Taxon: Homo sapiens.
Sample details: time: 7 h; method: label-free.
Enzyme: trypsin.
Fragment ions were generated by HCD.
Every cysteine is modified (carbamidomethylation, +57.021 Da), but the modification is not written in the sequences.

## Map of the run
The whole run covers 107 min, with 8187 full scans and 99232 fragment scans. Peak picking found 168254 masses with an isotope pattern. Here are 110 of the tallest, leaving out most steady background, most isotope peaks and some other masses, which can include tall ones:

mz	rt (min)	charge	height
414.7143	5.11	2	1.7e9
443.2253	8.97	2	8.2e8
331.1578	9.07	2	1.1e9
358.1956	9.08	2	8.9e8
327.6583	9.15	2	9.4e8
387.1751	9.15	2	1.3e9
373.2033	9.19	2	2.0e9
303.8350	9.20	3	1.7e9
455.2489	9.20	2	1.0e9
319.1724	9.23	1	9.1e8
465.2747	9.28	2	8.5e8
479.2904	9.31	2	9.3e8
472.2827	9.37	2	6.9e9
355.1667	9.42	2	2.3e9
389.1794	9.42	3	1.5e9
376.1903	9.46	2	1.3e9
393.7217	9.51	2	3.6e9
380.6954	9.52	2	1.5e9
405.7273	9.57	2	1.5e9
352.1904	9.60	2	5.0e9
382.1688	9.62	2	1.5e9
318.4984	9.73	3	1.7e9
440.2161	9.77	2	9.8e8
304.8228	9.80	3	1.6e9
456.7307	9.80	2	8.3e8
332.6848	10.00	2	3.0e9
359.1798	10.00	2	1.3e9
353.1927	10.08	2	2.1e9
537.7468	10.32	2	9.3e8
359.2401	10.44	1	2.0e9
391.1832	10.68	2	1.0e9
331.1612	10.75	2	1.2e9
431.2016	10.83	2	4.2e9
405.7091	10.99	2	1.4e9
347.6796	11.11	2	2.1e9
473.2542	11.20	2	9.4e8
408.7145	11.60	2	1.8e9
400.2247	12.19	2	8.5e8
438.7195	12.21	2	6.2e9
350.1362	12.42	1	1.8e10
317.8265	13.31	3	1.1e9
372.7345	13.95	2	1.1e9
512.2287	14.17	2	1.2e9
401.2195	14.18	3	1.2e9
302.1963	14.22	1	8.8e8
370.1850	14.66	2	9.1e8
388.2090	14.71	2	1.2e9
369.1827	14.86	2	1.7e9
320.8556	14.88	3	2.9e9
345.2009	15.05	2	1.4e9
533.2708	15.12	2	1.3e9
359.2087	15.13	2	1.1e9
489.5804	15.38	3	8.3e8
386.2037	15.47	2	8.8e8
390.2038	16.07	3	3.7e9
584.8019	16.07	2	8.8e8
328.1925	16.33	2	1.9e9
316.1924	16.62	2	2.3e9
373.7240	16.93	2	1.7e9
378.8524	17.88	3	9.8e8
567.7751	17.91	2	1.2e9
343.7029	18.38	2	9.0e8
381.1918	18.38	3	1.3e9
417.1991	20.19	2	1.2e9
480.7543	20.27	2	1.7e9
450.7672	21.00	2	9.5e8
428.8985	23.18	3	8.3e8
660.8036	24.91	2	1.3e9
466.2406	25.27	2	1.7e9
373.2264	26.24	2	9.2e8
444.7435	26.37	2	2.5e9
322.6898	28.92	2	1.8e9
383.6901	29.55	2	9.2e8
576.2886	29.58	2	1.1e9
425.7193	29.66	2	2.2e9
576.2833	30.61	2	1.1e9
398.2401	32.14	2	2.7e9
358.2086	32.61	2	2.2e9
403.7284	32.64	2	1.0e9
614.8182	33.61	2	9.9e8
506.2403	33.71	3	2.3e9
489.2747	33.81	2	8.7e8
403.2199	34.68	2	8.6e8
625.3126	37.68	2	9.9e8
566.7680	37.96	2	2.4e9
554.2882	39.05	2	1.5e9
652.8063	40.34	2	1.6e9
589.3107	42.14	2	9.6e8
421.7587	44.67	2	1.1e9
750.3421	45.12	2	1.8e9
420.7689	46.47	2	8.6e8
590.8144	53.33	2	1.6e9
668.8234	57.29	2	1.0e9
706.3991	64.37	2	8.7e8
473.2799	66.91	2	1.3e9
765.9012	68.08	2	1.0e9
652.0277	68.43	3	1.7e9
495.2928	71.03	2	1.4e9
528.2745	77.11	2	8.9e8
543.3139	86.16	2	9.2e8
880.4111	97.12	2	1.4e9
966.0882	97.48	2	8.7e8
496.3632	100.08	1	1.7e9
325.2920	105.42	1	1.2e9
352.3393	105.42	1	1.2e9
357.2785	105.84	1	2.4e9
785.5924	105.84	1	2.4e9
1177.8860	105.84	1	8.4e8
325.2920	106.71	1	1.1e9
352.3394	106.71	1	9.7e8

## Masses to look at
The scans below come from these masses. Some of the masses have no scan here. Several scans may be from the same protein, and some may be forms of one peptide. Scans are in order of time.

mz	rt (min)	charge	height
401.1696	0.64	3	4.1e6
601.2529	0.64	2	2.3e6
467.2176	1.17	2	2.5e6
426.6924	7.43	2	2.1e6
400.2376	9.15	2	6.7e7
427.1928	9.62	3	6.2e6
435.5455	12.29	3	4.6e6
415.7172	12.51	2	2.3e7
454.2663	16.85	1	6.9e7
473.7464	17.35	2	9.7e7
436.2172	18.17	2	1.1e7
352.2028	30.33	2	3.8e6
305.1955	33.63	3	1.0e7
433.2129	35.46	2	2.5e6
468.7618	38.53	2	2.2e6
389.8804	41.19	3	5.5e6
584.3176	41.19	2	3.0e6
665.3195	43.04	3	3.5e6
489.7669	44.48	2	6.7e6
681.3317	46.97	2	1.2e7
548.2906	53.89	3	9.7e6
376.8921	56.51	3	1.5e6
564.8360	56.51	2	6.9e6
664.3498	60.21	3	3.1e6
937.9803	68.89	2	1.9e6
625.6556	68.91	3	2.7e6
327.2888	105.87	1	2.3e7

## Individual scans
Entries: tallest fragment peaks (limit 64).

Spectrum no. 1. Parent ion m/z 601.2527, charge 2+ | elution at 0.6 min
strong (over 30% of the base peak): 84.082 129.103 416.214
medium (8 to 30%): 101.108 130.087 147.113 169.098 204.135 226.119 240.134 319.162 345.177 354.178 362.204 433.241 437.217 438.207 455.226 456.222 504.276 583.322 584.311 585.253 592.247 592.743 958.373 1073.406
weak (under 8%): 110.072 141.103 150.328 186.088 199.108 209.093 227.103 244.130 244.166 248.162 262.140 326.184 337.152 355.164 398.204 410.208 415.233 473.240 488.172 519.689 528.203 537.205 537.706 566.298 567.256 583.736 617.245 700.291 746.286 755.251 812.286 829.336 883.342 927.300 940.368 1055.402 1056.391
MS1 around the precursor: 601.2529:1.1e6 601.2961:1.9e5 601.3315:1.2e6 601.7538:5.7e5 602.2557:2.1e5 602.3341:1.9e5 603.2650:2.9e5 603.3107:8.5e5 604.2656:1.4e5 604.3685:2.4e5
Peptide: KDEEDEHGDK (confidence 0.99)
From: Probable ATP-dependent RNA helicase DDX23 (DDX23, Q9BUQ8)
Annotation: 84.082 (imm. K-NH3); 101.108 (a1); 110.072 (imm. H); 129.103 (y1-H2O); 130.087 (y1-NH3); 147.113 (y1); 226.119 (b2-H2O); 227.103 (b2-NH3); 244.130 (b2); 262.140 (y2); 319.162 (y3); 345.177 (a3); 355.164 (b3-H2O); 438.207 (y4-H2O); 456.222 (y4); 519.689 (b9-NH3^2+); 528.203 (b9^2+); 537.205 (y9^2+); 537.706 (y9^2+ isotope); 567.256 (y5-H2O); 592.247 (parent-H2O^2+); 592.743 (parent-NH3^2+); 617.245 (b5); 700.291 (y6); 746.286 (b6); 829.336 (y7); 883.342 (b7); 940.368 (b8); 958.373 (y8); 1055.402 (b9); 1073.406 (y9)

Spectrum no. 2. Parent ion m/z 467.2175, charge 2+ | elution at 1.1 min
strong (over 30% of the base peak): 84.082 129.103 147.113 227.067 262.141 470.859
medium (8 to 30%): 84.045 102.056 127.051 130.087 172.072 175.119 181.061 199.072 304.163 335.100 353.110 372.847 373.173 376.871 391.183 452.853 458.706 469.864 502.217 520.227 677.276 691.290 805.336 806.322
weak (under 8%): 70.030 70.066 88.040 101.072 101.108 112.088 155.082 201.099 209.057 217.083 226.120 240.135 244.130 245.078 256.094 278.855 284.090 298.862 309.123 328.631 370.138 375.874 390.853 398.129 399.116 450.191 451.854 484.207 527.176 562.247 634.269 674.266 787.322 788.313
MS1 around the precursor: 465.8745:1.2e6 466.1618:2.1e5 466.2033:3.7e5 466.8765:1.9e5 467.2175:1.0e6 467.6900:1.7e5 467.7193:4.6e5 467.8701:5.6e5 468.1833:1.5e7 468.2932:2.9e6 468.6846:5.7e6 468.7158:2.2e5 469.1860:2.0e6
Peptide: KQDEEER (confidence 0.90)
From: RNA polymerase-associated protein CTR9 homolog (CTR9, Q6PD62)
Annotation: 84.045 (imm. E-H2O); 84.082 (imm. K-NH3); 88.040 (imm. D); 101.072 (imm. Q); 101.108 (a1); 102.056 (imm. E); 112.088 (imm. R-NH3); 175.119 (y1); 240.135 (b2-NH3); 304.163 (y2); 458.706 (parent-NH3^2+); 484.207 (b4-NH3); 562.247 (y4); 677.276 (y5); 787.322 (y6-H2O); 788.313 (y6-NH3); 805.336 (y6)
Likely co-fragmented peptide: EDGNEEDK, charge 2, m/z 468.18; its peaks: 147.113 (y1); 245.078 (b2); 262.141 (y2); 391.183 (y3); 520.227 (y4); 634.269 (y5); 691.290 (y6); 806.322 (y7)

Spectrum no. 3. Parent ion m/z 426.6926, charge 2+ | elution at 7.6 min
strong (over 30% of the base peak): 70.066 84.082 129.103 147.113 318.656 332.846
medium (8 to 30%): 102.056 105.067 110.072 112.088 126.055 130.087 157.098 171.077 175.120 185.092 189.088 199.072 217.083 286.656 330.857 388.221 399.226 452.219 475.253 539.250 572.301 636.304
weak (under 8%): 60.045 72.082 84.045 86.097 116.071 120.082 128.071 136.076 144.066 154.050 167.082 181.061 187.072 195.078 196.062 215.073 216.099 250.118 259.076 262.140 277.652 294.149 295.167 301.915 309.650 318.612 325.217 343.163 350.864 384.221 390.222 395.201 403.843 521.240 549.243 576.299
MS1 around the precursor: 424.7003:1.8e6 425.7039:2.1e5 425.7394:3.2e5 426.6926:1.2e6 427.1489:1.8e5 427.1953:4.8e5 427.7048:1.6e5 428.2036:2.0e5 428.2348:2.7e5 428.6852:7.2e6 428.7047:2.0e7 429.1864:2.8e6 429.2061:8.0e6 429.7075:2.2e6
Peptide: ESPSGTM[Oxidation]K (confidence 0.99)
From: Acylamino-acid-releasing enzyme (APEH, P13798)
Annotation: 60.045 (imm. S); 70.066 (imm. P); 84.045 (imm. E-H2O); 84.082 (imm. K-NH3); 102.056 (a1); 129.103 (y1-H2O); 130.087 (y1-NH3); 147.113 (y1); 157.098 (int SP-CO); 167.082 (int SP-H2O); 185.092 (int SP); 189.088 (a2); 199.072 (b2-H2O); 217.083 (b2); 286.656 (y6-CH4SO^2+); 294.149 (y2); 309.650 (y6-H2O^2+); 318.656 (y6^2+); 343.163 (int PSGT); 388.221 (y4-CH4SO); 395.201 (y3); 452.219 (y4); 475.253 (y5-CH4SO); 521.240 (y5-H2O); 539.250 (y5); 572.301 (y6-CH4SO); 636.304 (y6)

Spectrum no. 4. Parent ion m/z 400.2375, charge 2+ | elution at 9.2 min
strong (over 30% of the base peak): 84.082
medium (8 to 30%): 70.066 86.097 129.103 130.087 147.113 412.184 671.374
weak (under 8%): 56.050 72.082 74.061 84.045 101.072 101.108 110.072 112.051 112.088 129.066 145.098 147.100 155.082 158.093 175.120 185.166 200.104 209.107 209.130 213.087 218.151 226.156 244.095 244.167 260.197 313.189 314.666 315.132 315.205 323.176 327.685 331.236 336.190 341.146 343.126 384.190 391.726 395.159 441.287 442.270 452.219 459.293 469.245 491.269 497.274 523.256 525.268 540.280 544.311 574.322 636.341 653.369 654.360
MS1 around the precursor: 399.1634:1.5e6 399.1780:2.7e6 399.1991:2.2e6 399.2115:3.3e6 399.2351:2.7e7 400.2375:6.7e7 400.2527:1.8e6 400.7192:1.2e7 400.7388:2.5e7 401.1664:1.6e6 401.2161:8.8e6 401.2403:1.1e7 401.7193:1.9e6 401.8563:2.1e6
Peptide: KPDQAIK (confidence 0.99)
From: Acylamino-acid-releasing enzyme (APEH, P13798)
Annotation: 70.066 (imm. P); 84.045 (imm. Q-NH3); 84.082 (imm. K-NH3); 86.097 (imm. L/I); 101.072 (imm. Q); 101.108 (a1); 129.103 (y1-H2O); 130.087 (y1-NH3); 147.113 (y1); 209.130 (b2-NH3); 226.156 (b2); 260.197 (y2); 313.189 (a3); 315.132 (int DQA); 323.176 (b3-H2O); 331.236 (y3); 336.190 (y6^2+); 341.146 (int PDQ); 391.726 (parent-NH3^2+); 412.184 (int PDQA); 442.270 (y4-NH3); 452.219 (b4-NH3); 459.293 (y4); 469.245 (b4); 523.256 (b5-NH3); 525.268 (int PDQAI); 540.280 (b5); 574.322 (y5); 636.341 (b6-NH3); 653.369 (b6); 671.374 (y6)

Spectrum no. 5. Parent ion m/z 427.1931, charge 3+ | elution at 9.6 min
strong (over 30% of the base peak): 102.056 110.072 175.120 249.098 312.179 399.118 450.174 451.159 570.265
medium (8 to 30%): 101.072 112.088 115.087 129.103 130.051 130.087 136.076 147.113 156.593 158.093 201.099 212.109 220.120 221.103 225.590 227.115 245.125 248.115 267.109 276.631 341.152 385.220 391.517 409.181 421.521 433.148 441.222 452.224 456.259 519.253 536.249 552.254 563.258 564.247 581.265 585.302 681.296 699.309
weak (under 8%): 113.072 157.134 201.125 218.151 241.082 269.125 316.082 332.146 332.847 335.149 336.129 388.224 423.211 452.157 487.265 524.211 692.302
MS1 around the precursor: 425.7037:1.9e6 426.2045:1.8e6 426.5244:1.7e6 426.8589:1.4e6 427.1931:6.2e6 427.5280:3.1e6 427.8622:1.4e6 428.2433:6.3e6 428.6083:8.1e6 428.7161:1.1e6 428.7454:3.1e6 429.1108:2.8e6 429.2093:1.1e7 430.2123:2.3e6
Peptide: QHSDLEEEHR (confidence 0.99)
From: Golgi integral membrane protein 4 (GOLIM4, O00461)
Annotation: 101.072 (a1); 102.056 (imm. E); 110.072 (imm. H); 112.088 (imm. R-NH3); 156.593 (y2^2+); 158.093 (y1-NH3); 175.120 (y1); 212.109 (y3-H2O^2+); 225.590 (b4-H2O^2+); 248.115 (b2-H2O); 249.098 (b2-NH3); 267.109 (int EH); 276.631 (y4-H2O^2+); 312.179 (y2); 335.149 (b3-H2O); 336.129 (b3-NH3); 341.152 (y5-H2O^2+); 421.521 (parent-NH3^3+); 423.211 (y3-H2O); 441.222 (y3); 450.174 (b4-H2O); 451.159 (b4-NH3); 552.254 (y4-H2O); 563.258 (b5-H2O); 564.247 (b5-NH3); 570.265 (y4); 581.265 (b5); 681.296 (y5-H2O); 692.302 (b6-H2O); 699.309 (y5)

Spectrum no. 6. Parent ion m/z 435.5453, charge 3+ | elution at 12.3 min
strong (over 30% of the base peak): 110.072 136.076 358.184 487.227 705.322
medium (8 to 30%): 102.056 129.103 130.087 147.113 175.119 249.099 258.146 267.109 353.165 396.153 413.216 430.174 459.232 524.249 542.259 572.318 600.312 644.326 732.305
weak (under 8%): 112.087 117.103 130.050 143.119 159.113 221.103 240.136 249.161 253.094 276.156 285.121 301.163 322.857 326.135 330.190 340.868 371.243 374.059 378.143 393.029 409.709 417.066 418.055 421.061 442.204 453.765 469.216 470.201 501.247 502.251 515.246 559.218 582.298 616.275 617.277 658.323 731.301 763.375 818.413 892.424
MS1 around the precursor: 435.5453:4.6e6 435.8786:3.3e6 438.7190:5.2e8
Peptide: RGSGELYEHEK (confidence 0.99)
From: Phosphatidylinositol 4,5-bisphosphate 3-kinase catalytic subunit delta isoform (PIK3CD, O00329)
Annotation: 102.056 (imm. E); 110.072 (imm. H); 112.087 (imm. R-NH3); 129.103 (y1-H2O); 130.087 (y1-NH3); 136.076 (imm. Y); 147.113 (y1); 249.099 (int EH-H2O); 258.146 (y2-H2O); 267.109 (int EH); 276.156 (y2); 301.163 (b3); 330.190 (a4); 353.165 (y5^2+); 358.184 (b4); 378.143 (int EHE-H2O); 396.153 (int EHE); 409.709 (y6^2+); 413.216 (y3); 430.174 (int YEH); 459.232 (a5); 469.216 (b5-H2O); 470.201 (b5-NH3); 487.227 (b5); 515.246 (b9^2+); 524.249 (y4-H2O); 542.259 (y4); 559.218 (int YEHE); 572.318 (a6); 582.298 (b6-H2O); 600.312 (b6); 705.322 (y5); 763.375 (b7); 818.413 (y6); 892.424 (b8)

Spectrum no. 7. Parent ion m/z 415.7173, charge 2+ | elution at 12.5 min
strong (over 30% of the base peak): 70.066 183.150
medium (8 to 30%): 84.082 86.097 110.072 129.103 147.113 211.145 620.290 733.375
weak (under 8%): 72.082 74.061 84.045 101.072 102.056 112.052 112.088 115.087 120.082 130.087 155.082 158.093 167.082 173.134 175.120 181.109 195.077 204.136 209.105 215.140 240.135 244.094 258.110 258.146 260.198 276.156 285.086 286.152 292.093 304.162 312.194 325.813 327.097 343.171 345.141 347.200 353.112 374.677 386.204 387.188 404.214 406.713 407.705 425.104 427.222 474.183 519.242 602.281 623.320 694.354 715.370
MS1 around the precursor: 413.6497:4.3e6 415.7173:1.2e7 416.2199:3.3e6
Peptide: PLTDQEK (confidence 0.99)
From: Glycogen phosphorylase, liver form (PYGL, P06737)
Annotation: 70.066 (imm. P); 74.061 (imm. T); 84.045 (imm. E-H2O); 84.082 (imm. K-NH3); 86.097 (imm. L/I); 101.072 (imm. Q); 102.056 (imm. E); 129.103 (y1-H2O); 130.087 (y1-NH3); 147.113 (y1); 183.150 (a2); 211.145 (b2); 215.140 (int LT); 244.094 (int DQ); 258.110 (int QE); 258.146 (y2-H2O); 276.156 (y2); 312.194 (b3); 345.141 (int TDQ); 386.204 (y3-H2O); 387.188 (y3-NH3); 404.214 (y3); 406.713 (parent-H2O^2+); 427.222 (b4); 474.183 (int TDQE); 519.242 (y4); 602.281 (y5-H2O); 620.290 (y5); 715.370 (y6-H2O); 733.375 (y6)

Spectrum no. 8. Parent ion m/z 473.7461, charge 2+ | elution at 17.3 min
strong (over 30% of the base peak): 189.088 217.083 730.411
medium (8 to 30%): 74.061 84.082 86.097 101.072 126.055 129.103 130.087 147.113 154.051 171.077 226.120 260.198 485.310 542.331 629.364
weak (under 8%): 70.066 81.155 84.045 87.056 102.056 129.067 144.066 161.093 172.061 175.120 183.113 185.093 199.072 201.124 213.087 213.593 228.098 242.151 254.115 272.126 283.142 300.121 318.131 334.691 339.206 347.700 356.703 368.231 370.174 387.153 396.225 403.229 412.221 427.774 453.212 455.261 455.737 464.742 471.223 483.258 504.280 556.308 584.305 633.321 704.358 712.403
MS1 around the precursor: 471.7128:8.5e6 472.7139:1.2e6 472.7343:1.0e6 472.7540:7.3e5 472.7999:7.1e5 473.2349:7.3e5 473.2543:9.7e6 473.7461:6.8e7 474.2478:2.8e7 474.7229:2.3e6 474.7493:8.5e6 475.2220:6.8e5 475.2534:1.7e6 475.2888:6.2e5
Peptide: SETSGPQIK (confidence 0.99)
From: Nuclear migration protein nudC (NUDC, Q9Y266)
Annotation: 70.066 (imm. P); 74.061 (imm. T); 84.045 (imm. E-H2O); 84.082 (imm. K-NH3); 86.097 (imm. L/I); 101.072 (imm. Q); 102.056 (imm. E); 129.103 (y1-H2O); 130.087 (y1-NH3); 147.113 (y1); 189.088 (a2); 199.072 (b2-H2O); 217.083 (b2); 226.120 (int PQ); 242.151 (int QI); 260.198 (y2); 283.142 (int GPQ); 300.121 (b3-H2O); 318.131 (b3); 339.206 (int PQI); 356.703 (y7-H2O^2+); 370.174 (int SGPQ); 387.153 (b4-H2O); 396.225 (int GPQI); 464.742 (parent-H2O^2+); 485.310 (y4); 542.331 (y5); 629.364 (y6); 712.403 (y7-H2O); 730.411 (y7)

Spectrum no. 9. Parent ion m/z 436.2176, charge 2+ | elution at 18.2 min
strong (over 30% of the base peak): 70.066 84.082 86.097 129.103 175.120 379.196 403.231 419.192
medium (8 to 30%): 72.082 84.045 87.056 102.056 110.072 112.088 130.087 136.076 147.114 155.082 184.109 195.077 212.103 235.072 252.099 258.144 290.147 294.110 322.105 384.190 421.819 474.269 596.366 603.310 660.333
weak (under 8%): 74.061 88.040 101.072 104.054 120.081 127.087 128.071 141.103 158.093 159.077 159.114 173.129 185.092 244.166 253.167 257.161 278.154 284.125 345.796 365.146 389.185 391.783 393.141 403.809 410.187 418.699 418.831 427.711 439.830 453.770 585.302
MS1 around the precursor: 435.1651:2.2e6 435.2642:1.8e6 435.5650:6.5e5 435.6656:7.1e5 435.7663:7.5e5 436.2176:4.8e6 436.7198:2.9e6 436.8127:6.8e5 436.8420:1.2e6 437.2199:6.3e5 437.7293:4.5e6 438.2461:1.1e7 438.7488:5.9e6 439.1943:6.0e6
Peptide: NPGEALDR (confidence 0.99)
From: Phosphatidylinositol 4,5-bisphosphate 3-kinase catalytic subunit delta isoform (PIK3CD, O00329)
Annotation: 70.066 (imm. P); 84.045 (imm. E-H2O); 86.097 (imm. L/I); 87.056 (a1); 88.040 (imm. D); 102.056 (imm. E); 112.088 (imm. R-NH3); 127.087 (int PG-CO); 155.082 (int PG); 158.093 (y1-NH3); 175.120 (y1); 184.109 (a2); 195.077 (b2-NH3); 212.103 (b2); 252.099 (b3-NH3); 284.125 (int PGE); 290.147 (y2); 379.196 (y7^2+); 403.231 (y3); 474.269 (y4); 585.302 (y5-H2O); 603.310 (y5); 660.333 (y6)

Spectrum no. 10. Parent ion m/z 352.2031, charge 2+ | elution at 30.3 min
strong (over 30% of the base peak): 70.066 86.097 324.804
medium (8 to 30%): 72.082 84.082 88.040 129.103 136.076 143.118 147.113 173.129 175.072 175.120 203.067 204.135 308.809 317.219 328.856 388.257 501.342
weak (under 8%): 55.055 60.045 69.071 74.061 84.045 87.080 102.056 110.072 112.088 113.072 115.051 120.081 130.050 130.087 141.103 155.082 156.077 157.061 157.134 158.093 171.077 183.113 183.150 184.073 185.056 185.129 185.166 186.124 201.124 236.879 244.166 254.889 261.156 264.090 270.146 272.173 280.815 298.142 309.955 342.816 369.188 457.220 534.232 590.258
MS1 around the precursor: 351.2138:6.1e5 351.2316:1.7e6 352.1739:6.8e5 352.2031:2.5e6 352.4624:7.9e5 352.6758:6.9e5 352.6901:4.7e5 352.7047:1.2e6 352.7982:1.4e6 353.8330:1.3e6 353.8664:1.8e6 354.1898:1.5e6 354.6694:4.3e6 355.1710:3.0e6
Peptide: DSLALGK (confidence 0.98)
From: Phosphatidylinositol 4,5-bisphosphate 3-kinase catalytic subunit delta isoform (PIK3CD, O00329) (or a close relative)
Annotation: 60.045 (imm. S); 84.082 (imm. K-NH3); 86.097 (imm. L/I); 88.040 (a1); 129.103 (y1-H2O); 130.087 (y1-NH3); 147.113 (y1); 157.134 (int LA-CO); 173.129 (int SL-CO); 175.072 (a2); 183.113 (int SL-H2O); 185.056 (b2-H2O); 185.129 (int LA); 186.124 (y2-H2O); 201.124 (int SL); 203.067 (b2); 204.135 (y2); 298.142 (b3-H2O); 317.219 (y3); 388.257 (y4); 501.342 (y5)

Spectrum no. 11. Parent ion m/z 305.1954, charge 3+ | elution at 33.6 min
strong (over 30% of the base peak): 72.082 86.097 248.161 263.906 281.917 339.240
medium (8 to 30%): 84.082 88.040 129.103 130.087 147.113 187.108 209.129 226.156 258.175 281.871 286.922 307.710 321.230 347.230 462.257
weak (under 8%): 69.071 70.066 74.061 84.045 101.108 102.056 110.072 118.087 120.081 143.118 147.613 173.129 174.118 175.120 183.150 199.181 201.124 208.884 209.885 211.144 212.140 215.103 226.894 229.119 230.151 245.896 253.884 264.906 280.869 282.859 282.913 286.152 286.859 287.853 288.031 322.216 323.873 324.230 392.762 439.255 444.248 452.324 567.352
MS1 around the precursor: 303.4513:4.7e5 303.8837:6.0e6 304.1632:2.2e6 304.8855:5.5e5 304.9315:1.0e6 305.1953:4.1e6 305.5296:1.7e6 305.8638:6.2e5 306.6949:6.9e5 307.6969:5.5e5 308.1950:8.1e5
Peptide: KPILDVTK (confidence 0.99)
From: Leucine zipper transcription factor-like protein 1 (LZTFL1, Q9NQ48)
Annotation: 70.066 (imm. P); 72.082 (imm. V); 74.061 (y1^2+); 84.082 (imm. K-NH3); 86.097 (imm. L/I); 88.040 (imm. D); 101.108 (a1); 129.103 (y1-H2O); 130.087 (y1-NH3); 147.113 (y1); 173.129 (int VT-CO); 174.118 (y3^2+); 183.150 (int PI-CO); 187.108 (int DV-CO); 201.124 (int VT); 209.129 (b2-NH3); 211.144 (int PI); 215.103 (int DV); 226.156 (b2); 229.119 (int LD); 230.151 (y2-H2O); 248.161 (y2); 321.230 (b3-H2O); 322.216 (b3-NH3); 324.230 (int PIL); 339.240 (b3); 347.230 (y3); 439.255 (int PILD); 444.248 (y4-H2O); 452.324 (b4); 462.257 (y4); 567.352 (b5)

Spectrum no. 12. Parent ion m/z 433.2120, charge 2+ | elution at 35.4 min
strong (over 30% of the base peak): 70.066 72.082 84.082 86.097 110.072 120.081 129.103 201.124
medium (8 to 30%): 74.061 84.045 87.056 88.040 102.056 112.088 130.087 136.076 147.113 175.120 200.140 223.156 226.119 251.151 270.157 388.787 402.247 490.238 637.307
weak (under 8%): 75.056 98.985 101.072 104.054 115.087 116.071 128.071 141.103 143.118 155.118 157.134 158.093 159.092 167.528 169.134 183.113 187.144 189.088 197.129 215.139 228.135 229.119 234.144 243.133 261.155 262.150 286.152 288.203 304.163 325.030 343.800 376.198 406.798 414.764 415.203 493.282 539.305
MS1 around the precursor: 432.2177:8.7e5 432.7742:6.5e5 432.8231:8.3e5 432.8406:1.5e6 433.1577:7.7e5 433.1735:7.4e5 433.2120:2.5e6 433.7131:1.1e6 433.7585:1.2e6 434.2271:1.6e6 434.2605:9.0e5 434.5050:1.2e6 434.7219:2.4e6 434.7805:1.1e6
Peptide: DLFNNSR (confidence 0.85) / other (confidence 0.15)
From: Nucleus accumbens-associated protein 1 (NACC1, Q96RE7)
Annotation: 86.097 (imm. L/I); 87.056 (imm. N); 88.040 (a1); 112.088 (imm. R-NH3); 120.081 (imm. F); 158.093 (y1-NH3); 175.120 (y1); 201.124 (a2); 229.119 (b2); 262.150 (y2); 376.198 (y3); 490.238 (b4); 637.307 (y5)

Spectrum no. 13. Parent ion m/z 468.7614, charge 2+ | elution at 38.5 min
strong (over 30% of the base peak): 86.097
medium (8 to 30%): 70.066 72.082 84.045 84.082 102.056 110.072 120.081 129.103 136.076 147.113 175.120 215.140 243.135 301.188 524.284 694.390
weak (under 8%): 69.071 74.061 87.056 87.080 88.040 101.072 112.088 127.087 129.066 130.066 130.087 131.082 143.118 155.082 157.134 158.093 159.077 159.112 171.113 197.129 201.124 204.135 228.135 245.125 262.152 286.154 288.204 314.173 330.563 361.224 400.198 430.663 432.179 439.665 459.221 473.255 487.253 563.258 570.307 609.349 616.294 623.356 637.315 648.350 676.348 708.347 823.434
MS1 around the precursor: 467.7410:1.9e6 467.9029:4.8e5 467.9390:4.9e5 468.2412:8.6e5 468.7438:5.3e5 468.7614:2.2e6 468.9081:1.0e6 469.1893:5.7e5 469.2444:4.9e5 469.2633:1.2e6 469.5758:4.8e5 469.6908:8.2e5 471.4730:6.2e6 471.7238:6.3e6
Peptide: IEAVYVSR (confidence 0.99)
From: RNA-binding protein 15 (RBM15, Q96T37)
Annotation: 72.082 (imm. V); 84.045 (imm. E-H2O); 86.097 (imm. L/I); 102.056 (imm. E); 112.088 (imm. R-NH3); 136.076 (imm. Y); 143.118 (int AV-CO); 158.093 (y1-NH3); 171.113 (int AV); 175.120 (y1); 215.140 (a2); 243.135 (b2); 245.125 (y2-NH3); 262.152 (y2); 314.173 (b3); 361.224 (y3); 524.284 (y4); 623.356 (y5); 694.390 (y6); 823.434 (y7)

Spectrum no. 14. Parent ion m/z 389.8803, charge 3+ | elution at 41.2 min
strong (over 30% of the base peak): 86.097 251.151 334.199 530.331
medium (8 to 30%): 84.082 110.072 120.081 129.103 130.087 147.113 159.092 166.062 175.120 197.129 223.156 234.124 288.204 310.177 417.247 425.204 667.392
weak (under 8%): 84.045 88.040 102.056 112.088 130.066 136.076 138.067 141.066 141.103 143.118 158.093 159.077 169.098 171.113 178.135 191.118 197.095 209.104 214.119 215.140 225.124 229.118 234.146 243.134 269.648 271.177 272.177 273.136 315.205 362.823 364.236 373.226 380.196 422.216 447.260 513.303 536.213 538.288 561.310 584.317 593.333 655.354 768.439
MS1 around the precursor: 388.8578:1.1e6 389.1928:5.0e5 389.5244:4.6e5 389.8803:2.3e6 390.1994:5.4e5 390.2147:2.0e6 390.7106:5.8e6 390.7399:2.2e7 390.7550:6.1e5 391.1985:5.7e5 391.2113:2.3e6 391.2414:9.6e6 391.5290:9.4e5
Peptide: VNWLAHNVSK (confidence 0.99)
From: Phosphatidylinositol 4,5-bisphosphate 3-kinase catalytic subunit delta isoform (PIK3CD, O00329)
Annotation: 84.082 (imm. K-NH3); 86.097 (imm. L/I); 110.072 (imm. H); 129.103 (y1-H2O); 130.087 (y1-NH3); 147.113 (y1); 159.092 (imm. W); 197.095 (b2-NH3); 214.119 (b2); 234.146 (y2); 315.205 (y3-H2O); 422.216 (int AHNV); 447.260 (y4); 584.317 (b5); 655.354 (y6); 768.439 (y7)

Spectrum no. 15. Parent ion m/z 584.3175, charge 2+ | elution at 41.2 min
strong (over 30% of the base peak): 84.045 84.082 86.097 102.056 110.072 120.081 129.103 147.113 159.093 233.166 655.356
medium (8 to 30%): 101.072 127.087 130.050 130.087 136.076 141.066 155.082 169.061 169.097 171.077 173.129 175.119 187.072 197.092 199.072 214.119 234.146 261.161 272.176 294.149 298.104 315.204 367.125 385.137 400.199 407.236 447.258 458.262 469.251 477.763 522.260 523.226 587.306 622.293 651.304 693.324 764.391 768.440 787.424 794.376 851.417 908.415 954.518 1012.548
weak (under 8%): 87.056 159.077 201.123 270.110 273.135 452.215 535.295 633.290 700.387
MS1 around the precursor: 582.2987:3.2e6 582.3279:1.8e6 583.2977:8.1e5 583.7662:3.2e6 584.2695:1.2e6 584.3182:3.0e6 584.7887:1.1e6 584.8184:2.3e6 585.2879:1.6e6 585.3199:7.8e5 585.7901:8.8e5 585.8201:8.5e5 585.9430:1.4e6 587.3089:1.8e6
Same neutral mass as scan 14, at another charge and at about the same time. Recurring here: that scan's b2, y1, y2, y4, y6 and y7.
Peptide: VNWLAHNVSK (confidence 0.99)
From: Phosphatidylinositol 4,5-bisphosphate 3-kinase catalytic subunit delta isoform (PIK3CD, O00329)
Annotation: 84.082 (imm. K-NH3); 86.097 (imm. L/I); 87.056 (imm. N); 110.072 (imm. H); 129.103 (y1-H2O); 130.087 (y1-NH3); 147.113 (y1); 159.093 (imm. W); 197.092 (b2-NH3); 214.119 (b2); 234.146 (y2); 315.204 (y3-H2O); 400.199 (b3); 447.258 (y4); 469.251 (y8-NH3^2+); 477.763 (y8^2+); 655.356 (y6); 768.440 (y7); 954.518 (y8)
Likely co-fragmented peptide: EGESLEDLM[Oxidation]K, charge 2, m/z 583.77; its peaks: 187.072 (b2); 294.149 (y2); 407.236 (y3); 522.260 (y4); 651.304 (y5); 764.391 (y6); 851.417 (y7)

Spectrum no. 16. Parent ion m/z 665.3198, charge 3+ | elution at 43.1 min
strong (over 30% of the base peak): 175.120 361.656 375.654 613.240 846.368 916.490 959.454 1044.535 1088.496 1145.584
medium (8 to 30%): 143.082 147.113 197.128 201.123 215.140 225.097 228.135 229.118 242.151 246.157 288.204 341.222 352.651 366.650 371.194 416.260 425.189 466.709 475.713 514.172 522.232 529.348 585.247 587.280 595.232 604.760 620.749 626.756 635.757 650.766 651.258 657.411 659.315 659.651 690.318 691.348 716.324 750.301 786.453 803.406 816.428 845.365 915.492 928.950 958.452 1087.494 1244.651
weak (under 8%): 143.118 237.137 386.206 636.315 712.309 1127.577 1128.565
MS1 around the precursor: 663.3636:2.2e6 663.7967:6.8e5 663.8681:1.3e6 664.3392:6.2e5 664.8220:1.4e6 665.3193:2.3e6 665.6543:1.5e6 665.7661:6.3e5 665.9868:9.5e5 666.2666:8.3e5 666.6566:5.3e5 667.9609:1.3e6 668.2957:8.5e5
Peptide: HSECVHVTEEEQLQLR (confidence 0.99)
From: Phosphatidylinositol 4,5-bisphosphate 3-kinase catalytic subunit delta isoform (PIK3CD, O00329)
Annotation: 175.120 (y1); 201.123 (int VT); 225.097 (b2); 237.137 (int VH); 288.204 (y2); 366.650 (b6-H2O^2+); 375.654 (b6^2+); 416.260 (y3); 425.189 (b7^2+); 466.709 (b8-H2O^2+); 475.713 (b8^2+); 514.172 (b4); 529.348 (y4); 585.247 (a5); 595.232 (b5-H2O); 604.760 (b10^2+); 613.240 (b5); 657.411 (y5); 659.315 (parent-H2O^3+); 659.651 (parent-NH3^3+); 750.301 (b6); 786.453 (y6); 845.365 (b14-NH3^2+); 915.492 (y7); 928.950 (y15^2+); 1044.535 (y8); 1127.577 (y9-H2O); 1128.565 (y9-NH3); 1145.584 (y9); 1244.651 (y10)
Likely co-fragmented peptide: AAVELEEPEDAR, charge 2, m/z 664.82; its peaks: 143.082 (b2); 242.151 (b3); 246.157 (y2); 371.194 (b4); 587.280 (y5); 716.324 (y6); 958.452 (y8); 1087.494 (y9)

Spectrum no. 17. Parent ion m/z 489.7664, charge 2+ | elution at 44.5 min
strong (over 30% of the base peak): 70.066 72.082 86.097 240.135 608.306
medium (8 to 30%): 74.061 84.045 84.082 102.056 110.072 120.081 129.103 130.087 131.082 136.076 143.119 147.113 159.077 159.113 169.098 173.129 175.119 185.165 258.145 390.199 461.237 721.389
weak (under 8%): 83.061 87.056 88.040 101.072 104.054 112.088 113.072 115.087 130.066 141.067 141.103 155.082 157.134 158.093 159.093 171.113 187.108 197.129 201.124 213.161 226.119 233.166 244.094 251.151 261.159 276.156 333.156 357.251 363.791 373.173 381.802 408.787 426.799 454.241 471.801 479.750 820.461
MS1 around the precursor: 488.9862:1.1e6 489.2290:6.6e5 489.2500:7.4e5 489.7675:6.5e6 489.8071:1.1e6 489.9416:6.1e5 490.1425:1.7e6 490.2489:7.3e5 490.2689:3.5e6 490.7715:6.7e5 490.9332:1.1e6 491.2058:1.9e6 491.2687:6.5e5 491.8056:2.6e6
Peptide: ASVLFANEK (confidence 0.99)
From: Cell division cycle protein 27 homolog (CDC27, P30260)
Annotation: 72.082 (imm. V); 84.045 (imm. E-H2O); 84.082 (imm. K-NH3); 86.097 (imm. L/I); 87.056 (imm. N); 102.056 (imm. E); 120.081 (imm. F); 129.103 (y1-H2O); 130.087 (y1-NH3); 131.082 (a2); 141.067 (b2-H2O); 147.113 (y1); 159.077 (b2); 159.113 (int SV-CO); 169.098 (int SV-H2O); 185.165 (int VL-CO); 187.108 (int SV); 213.161 (int VL); 233.166 (int LF-CO); 240.135 (b3-H2O); 244.094 (int NE); 258.145 (b3); 261.159 (int LF); 276.156 (y2); 333.156 (int FAN); 373.173 (y3-NH3); 390.199 (y3); 461.237 (y4); 608.306 (y5); 721.389 (y6); 820.461 (y7)

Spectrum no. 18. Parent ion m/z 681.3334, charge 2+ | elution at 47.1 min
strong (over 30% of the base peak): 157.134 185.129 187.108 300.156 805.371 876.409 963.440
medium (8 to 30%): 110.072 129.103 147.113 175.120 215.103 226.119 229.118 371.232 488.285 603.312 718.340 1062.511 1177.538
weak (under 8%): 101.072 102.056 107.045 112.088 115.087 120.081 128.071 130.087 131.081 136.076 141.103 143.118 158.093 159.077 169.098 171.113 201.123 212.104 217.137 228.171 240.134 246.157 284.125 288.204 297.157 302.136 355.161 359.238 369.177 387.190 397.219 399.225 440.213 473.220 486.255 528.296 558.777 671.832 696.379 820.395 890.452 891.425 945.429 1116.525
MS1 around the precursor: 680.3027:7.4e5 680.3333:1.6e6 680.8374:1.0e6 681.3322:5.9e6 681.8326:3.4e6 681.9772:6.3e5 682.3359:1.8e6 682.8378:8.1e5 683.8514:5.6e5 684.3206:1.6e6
Peptide: ALDVSASDDEIAR (confidence 0.99)
From: Acylamino-acid-releasing enzyme (APEH, P13798)
Annotation: 102.056 (imm. E); 112.088 (imm. R-NH3); 131.081 (int SA-CO); 157.134 (a2); 158.093 (y1-NH3); 159.077 (int SA); 169.098 (int VS-H2O); 175.120 (y1); 185.129 (b2); 187.108 (int VS); 201.123 (int LD-CO); 215.103 (int DV); 229.118 (int LD); 246.157 (y2); 284.125 (int DVS-H2O); 300.156 (b3); 302.136 (int DVS); 359.238 (y3); 371.232 (a4); 399.225 (b4); 473.220 (y9-H2O^2+); 486.255 (b5); 488.285 (y4); 603.312 (y5); 718.340 (y6); 805.371 (y7); 876.409 (y8); 945.429 (y9-H2O); 963.440 (y9); 1062.511 (y10); 1177.538 (y11)

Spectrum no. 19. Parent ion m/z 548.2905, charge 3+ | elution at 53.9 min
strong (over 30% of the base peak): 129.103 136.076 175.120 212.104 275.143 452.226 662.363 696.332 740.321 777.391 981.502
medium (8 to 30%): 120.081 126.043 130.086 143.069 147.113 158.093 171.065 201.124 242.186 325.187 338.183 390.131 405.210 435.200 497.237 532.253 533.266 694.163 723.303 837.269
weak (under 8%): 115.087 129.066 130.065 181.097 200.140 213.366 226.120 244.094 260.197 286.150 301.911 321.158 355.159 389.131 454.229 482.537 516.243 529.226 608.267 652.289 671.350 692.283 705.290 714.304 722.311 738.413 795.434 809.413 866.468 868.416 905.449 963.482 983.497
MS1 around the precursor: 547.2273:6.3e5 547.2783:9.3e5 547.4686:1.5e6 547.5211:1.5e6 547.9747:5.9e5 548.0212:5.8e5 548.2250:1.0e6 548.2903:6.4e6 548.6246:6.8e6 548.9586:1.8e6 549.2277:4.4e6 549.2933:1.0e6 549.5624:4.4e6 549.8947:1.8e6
Peptide: LKPNLGN[Deamidated]GADLPNYR (confidence 0.85) / LKPN[Deamidated]LGNGADLPNYR (confidence 0.15)
Too few site-determining ions to place the modification firmly.
From: Nuclear migration protein nudC (NUDC, Q9Y266)
Annotation, assuming the first: 136.076 (imm. Y); 158.093 (y1-NH3); 175.120 (y1); 242.186 (b2); 244.094 (int N[Deamidated]GA); 275.143 (y4^2+); 321.158 (y2-NH3); 325.187 (int PNL); 338.183 (y2); 435.200 (y3-NH3); 452.226 (y3); 497.237 (int PNLGN[Deamidated]); 532.253 (y4-NH3); 662.363 (y5); 738.413 (b7); 777.391 (y6); 795.434 (b8); 866.468 (b9); 905.449 (y8); 981.502 (b10)

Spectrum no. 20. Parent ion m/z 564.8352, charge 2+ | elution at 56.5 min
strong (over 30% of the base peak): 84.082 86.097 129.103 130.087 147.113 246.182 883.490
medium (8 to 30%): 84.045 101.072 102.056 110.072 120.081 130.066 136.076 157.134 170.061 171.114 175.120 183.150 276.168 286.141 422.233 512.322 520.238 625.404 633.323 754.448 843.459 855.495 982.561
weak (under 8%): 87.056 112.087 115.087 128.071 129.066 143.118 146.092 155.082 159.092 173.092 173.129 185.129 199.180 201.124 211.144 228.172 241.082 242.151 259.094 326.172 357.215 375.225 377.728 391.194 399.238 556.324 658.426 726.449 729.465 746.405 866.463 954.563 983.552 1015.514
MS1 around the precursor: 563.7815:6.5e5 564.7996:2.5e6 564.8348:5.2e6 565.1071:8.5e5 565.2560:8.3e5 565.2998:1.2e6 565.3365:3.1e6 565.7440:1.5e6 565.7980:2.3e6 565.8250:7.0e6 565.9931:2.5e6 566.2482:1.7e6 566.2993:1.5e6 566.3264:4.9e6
Peptide: RIELLEEVK (confidence 0.99)
From: RNA helicase aquarius (AQR, O60306)
Annotation: 84.045 (imm. E-H2O); 84.082 (imm. K-NH3); 86.097 (imm. L/I); 102.056 (imm. E); 112.087 (imm. R-NH3); 129.103 (y1-H2O); 130.087 (y1-NH3); 147.113 (y1); 228.172 (y2-H2O); 241.082 (int EE-H2O); 246.182 (y2); 259.094 (int EE); 357.215 (y3-H2O); 375.225 (y3); 377.728 (b6^2+); 399.238 (b3); 512.322 (b4); 556.324 (parent-NH3^2+); 625.404 (b5); 726.449 (a6); 754.448 (b6); 855.495 (a7); 866.463 (b7-NH3); 883.490 (b7); 954.563 (y8-H2O); 982.561 (b8)
Likely co-fragmented peptide: IGDPLLEDTR, charge 2, m/z 564.80; its peaks: 171.114 (b2); 175.120 (y1); 276.168 (y2); 286.141 (b3); 391.194 (y3); 520.238 (y4); 633.323 (y5); 746.405 (y6); 843.459 (y7); 1015.514 (y9)

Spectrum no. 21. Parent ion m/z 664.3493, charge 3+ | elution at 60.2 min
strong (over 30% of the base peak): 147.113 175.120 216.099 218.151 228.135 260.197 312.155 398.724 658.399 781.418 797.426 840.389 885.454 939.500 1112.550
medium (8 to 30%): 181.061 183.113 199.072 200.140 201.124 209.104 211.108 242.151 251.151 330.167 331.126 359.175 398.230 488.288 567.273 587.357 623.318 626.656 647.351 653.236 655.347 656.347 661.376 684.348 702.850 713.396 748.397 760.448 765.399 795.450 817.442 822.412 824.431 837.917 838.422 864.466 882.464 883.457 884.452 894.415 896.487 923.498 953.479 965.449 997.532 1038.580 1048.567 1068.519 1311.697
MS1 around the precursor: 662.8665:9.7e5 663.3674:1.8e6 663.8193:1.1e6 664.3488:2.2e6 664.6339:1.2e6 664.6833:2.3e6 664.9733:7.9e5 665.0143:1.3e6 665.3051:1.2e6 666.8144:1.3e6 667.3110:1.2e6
Peptide: INMAHLCIVGSHAVNGVAK (confidence 0.99)
From: Glycogen phosphorylase, liver form (PYGL, P06737)
Annotation: 147.113 (y1); 200.140 (a2); 201.124 (y2-NH3); 209.104 (int AH); 211.108 (b2-NH3); 218.151 (y2); 228.135 (b2); 251.151 (int HL); 359.175 (b3); 398.230 (y8^2+); 488.288 (y5); 567.273 (b5); 587.357 (y6); 626.656 (y18^3+); 647.351 (y13-H2O^2+); 656.347 (y13^2+); 658.399 (y7); 702.850 (b13^2+); 781.418 (y15^2+); 795.450 (y8); 837.917 (b16^2+); 838.422 (b16^2+ isotope); 840.389 (b7); 864.466 (y9-H2O); 939.500 (y10); 953.479 (b8); 1038.580 (y11); 1311.697 (y13)

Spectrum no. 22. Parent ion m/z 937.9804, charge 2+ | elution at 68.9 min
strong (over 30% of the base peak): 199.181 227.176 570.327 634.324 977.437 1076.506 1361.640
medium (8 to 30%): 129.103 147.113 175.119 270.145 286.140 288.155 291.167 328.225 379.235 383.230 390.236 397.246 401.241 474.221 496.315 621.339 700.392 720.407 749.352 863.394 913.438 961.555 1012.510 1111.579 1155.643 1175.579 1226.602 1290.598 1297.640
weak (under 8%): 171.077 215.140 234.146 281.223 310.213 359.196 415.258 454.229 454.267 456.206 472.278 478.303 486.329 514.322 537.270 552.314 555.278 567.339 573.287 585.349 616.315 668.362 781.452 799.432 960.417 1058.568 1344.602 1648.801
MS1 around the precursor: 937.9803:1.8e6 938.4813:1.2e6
Peptide: LITSVADVVNNDPM[Oxidation]VGSK (confidence 0.99)
From: Glycogen phosphorylase, liver form (PYGL, P06737)
Annotation: 129.103 (y1-H2O); 147.113 (y1); 199.181 (a2); 215.140 (int IT); 227.176 (b2); 234.146 (y2); 270.145 (int TSV-H2O); 286.140 (int VAD); 288.155 (int TSV); 291.167 (y3); 310.213 (b3-H2O); 328.225 (b3); 359.196 (int TSVA); 390.236 (y4); 397.246 (b4-H2O); 401.241 (int ITSV); 415.258 (b4); 486.329 (a5); 496.315 (b5-H2O); 514.322 (b5); 537.270 (y5); 570.327 (y6-CH4SO); 616.315 (y6-H2O); 634.324 (y6); 700.392 (b7); 749.352 (y7); 781.452 (b8-H2O); 863.394 (y8); 913.438 (y9-CH4SO); 960.417 (y9-NH3); 977.437 (y9); 1012.510 (y10-CH4SO); 1076.506 (y10); 1111.579 (y11-CH4SO); 1175.579 (y11); 1226.602 (y12-CH4SO); 1290.598 (y12); 1297.640 (y13-CH4SO); 1344.602 (y13-NH3); 1361.640 (y13); 1648.801 (y16)

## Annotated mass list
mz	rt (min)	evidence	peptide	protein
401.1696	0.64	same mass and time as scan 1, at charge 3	KDEEDEHGDK	DDX23
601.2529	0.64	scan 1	KDEEDEHGDK	DDX23
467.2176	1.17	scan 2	KQDEEER	CTR9
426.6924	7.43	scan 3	ESPSGTM[Oxidation]K	APEH
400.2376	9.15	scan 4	KPDQAIK	APEH
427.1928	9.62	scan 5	QHSDLEEEHR	GOLIM4
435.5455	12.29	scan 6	RGSGELYEHEK	PIK3CD
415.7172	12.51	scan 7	PLTDQEK	PYGL
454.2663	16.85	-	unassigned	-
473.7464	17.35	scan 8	SETSGPQIK	NUDC
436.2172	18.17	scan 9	NPGEALDR	PIK3CD
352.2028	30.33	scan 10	DSLALGK	PIK3CD (or a close relative)
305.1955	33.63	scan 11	KPILDVTK	LZTFL1
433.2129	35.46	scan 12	DLFNNSR	NACC1
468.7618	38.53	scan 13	IEAVYVSR	RBM15
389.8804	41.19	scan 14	VNWLAHNVSK	PIK3CD
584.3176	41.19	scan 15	VNWLAHNVSK	PIK3CD
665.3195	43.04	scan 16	HSECVHVTEEEQLQLR	PIK3CD
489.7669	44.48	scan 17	ASVLFANEK	CDC27
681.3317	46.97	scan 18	ALDVSASDDEIAR	APEH
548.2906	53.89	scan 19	LKPNLGN[Deamidated]GADLPNYR (site uncertain)	NUDC
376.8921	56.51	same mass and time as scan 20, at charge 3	RIELLEEVK	AQR
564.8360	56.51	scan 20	RIELLEEVK	AQR
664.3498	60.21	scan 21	INMAHLCIVGSHAVNGVAK	PYGL
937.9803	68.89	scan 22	LITSVADVVNNDPM[Oxidation]VGSK	PYGL
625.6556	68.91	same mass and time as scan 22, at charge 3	LITSVADVVNNDPM[Oxidation]VGSK	PYGL
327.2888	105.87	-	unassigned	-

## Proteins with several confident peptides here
- Scans 3, 4 and 18: 3 peptides of Acylamino-acid-releasing enzyme (APEH, P13798). These scans cover residues 96-103, 181-193 and 196-202 of its 732 residues.
- Scans 6, 9, 10, 14, 15 and 16: 5 peptides of Phosphatidylinositol 4,5-bisphosphate 3-kinase catalytic subunit delta isoform (PIK3CD, O00329). These scans cover residues 497-512, 518-528, 863-870, 1000-1006 and 1031-1040 of its 1044 residues. 1 of the peptides could also come from a close relative.
- Scans 7, 21 and 22: 3 peptides of Glycogen phosphorylase, liver form (PYGL, P06737). These scans cover residues 4-10, 440-458 and 623-640 of its 847 residues.
- Scans 8 and 19: 2 peptides of Nuclear migration protein nudC (NUDC, Q9Y266). These scans cover residues 97-105 and 159-173 of its 331 residues.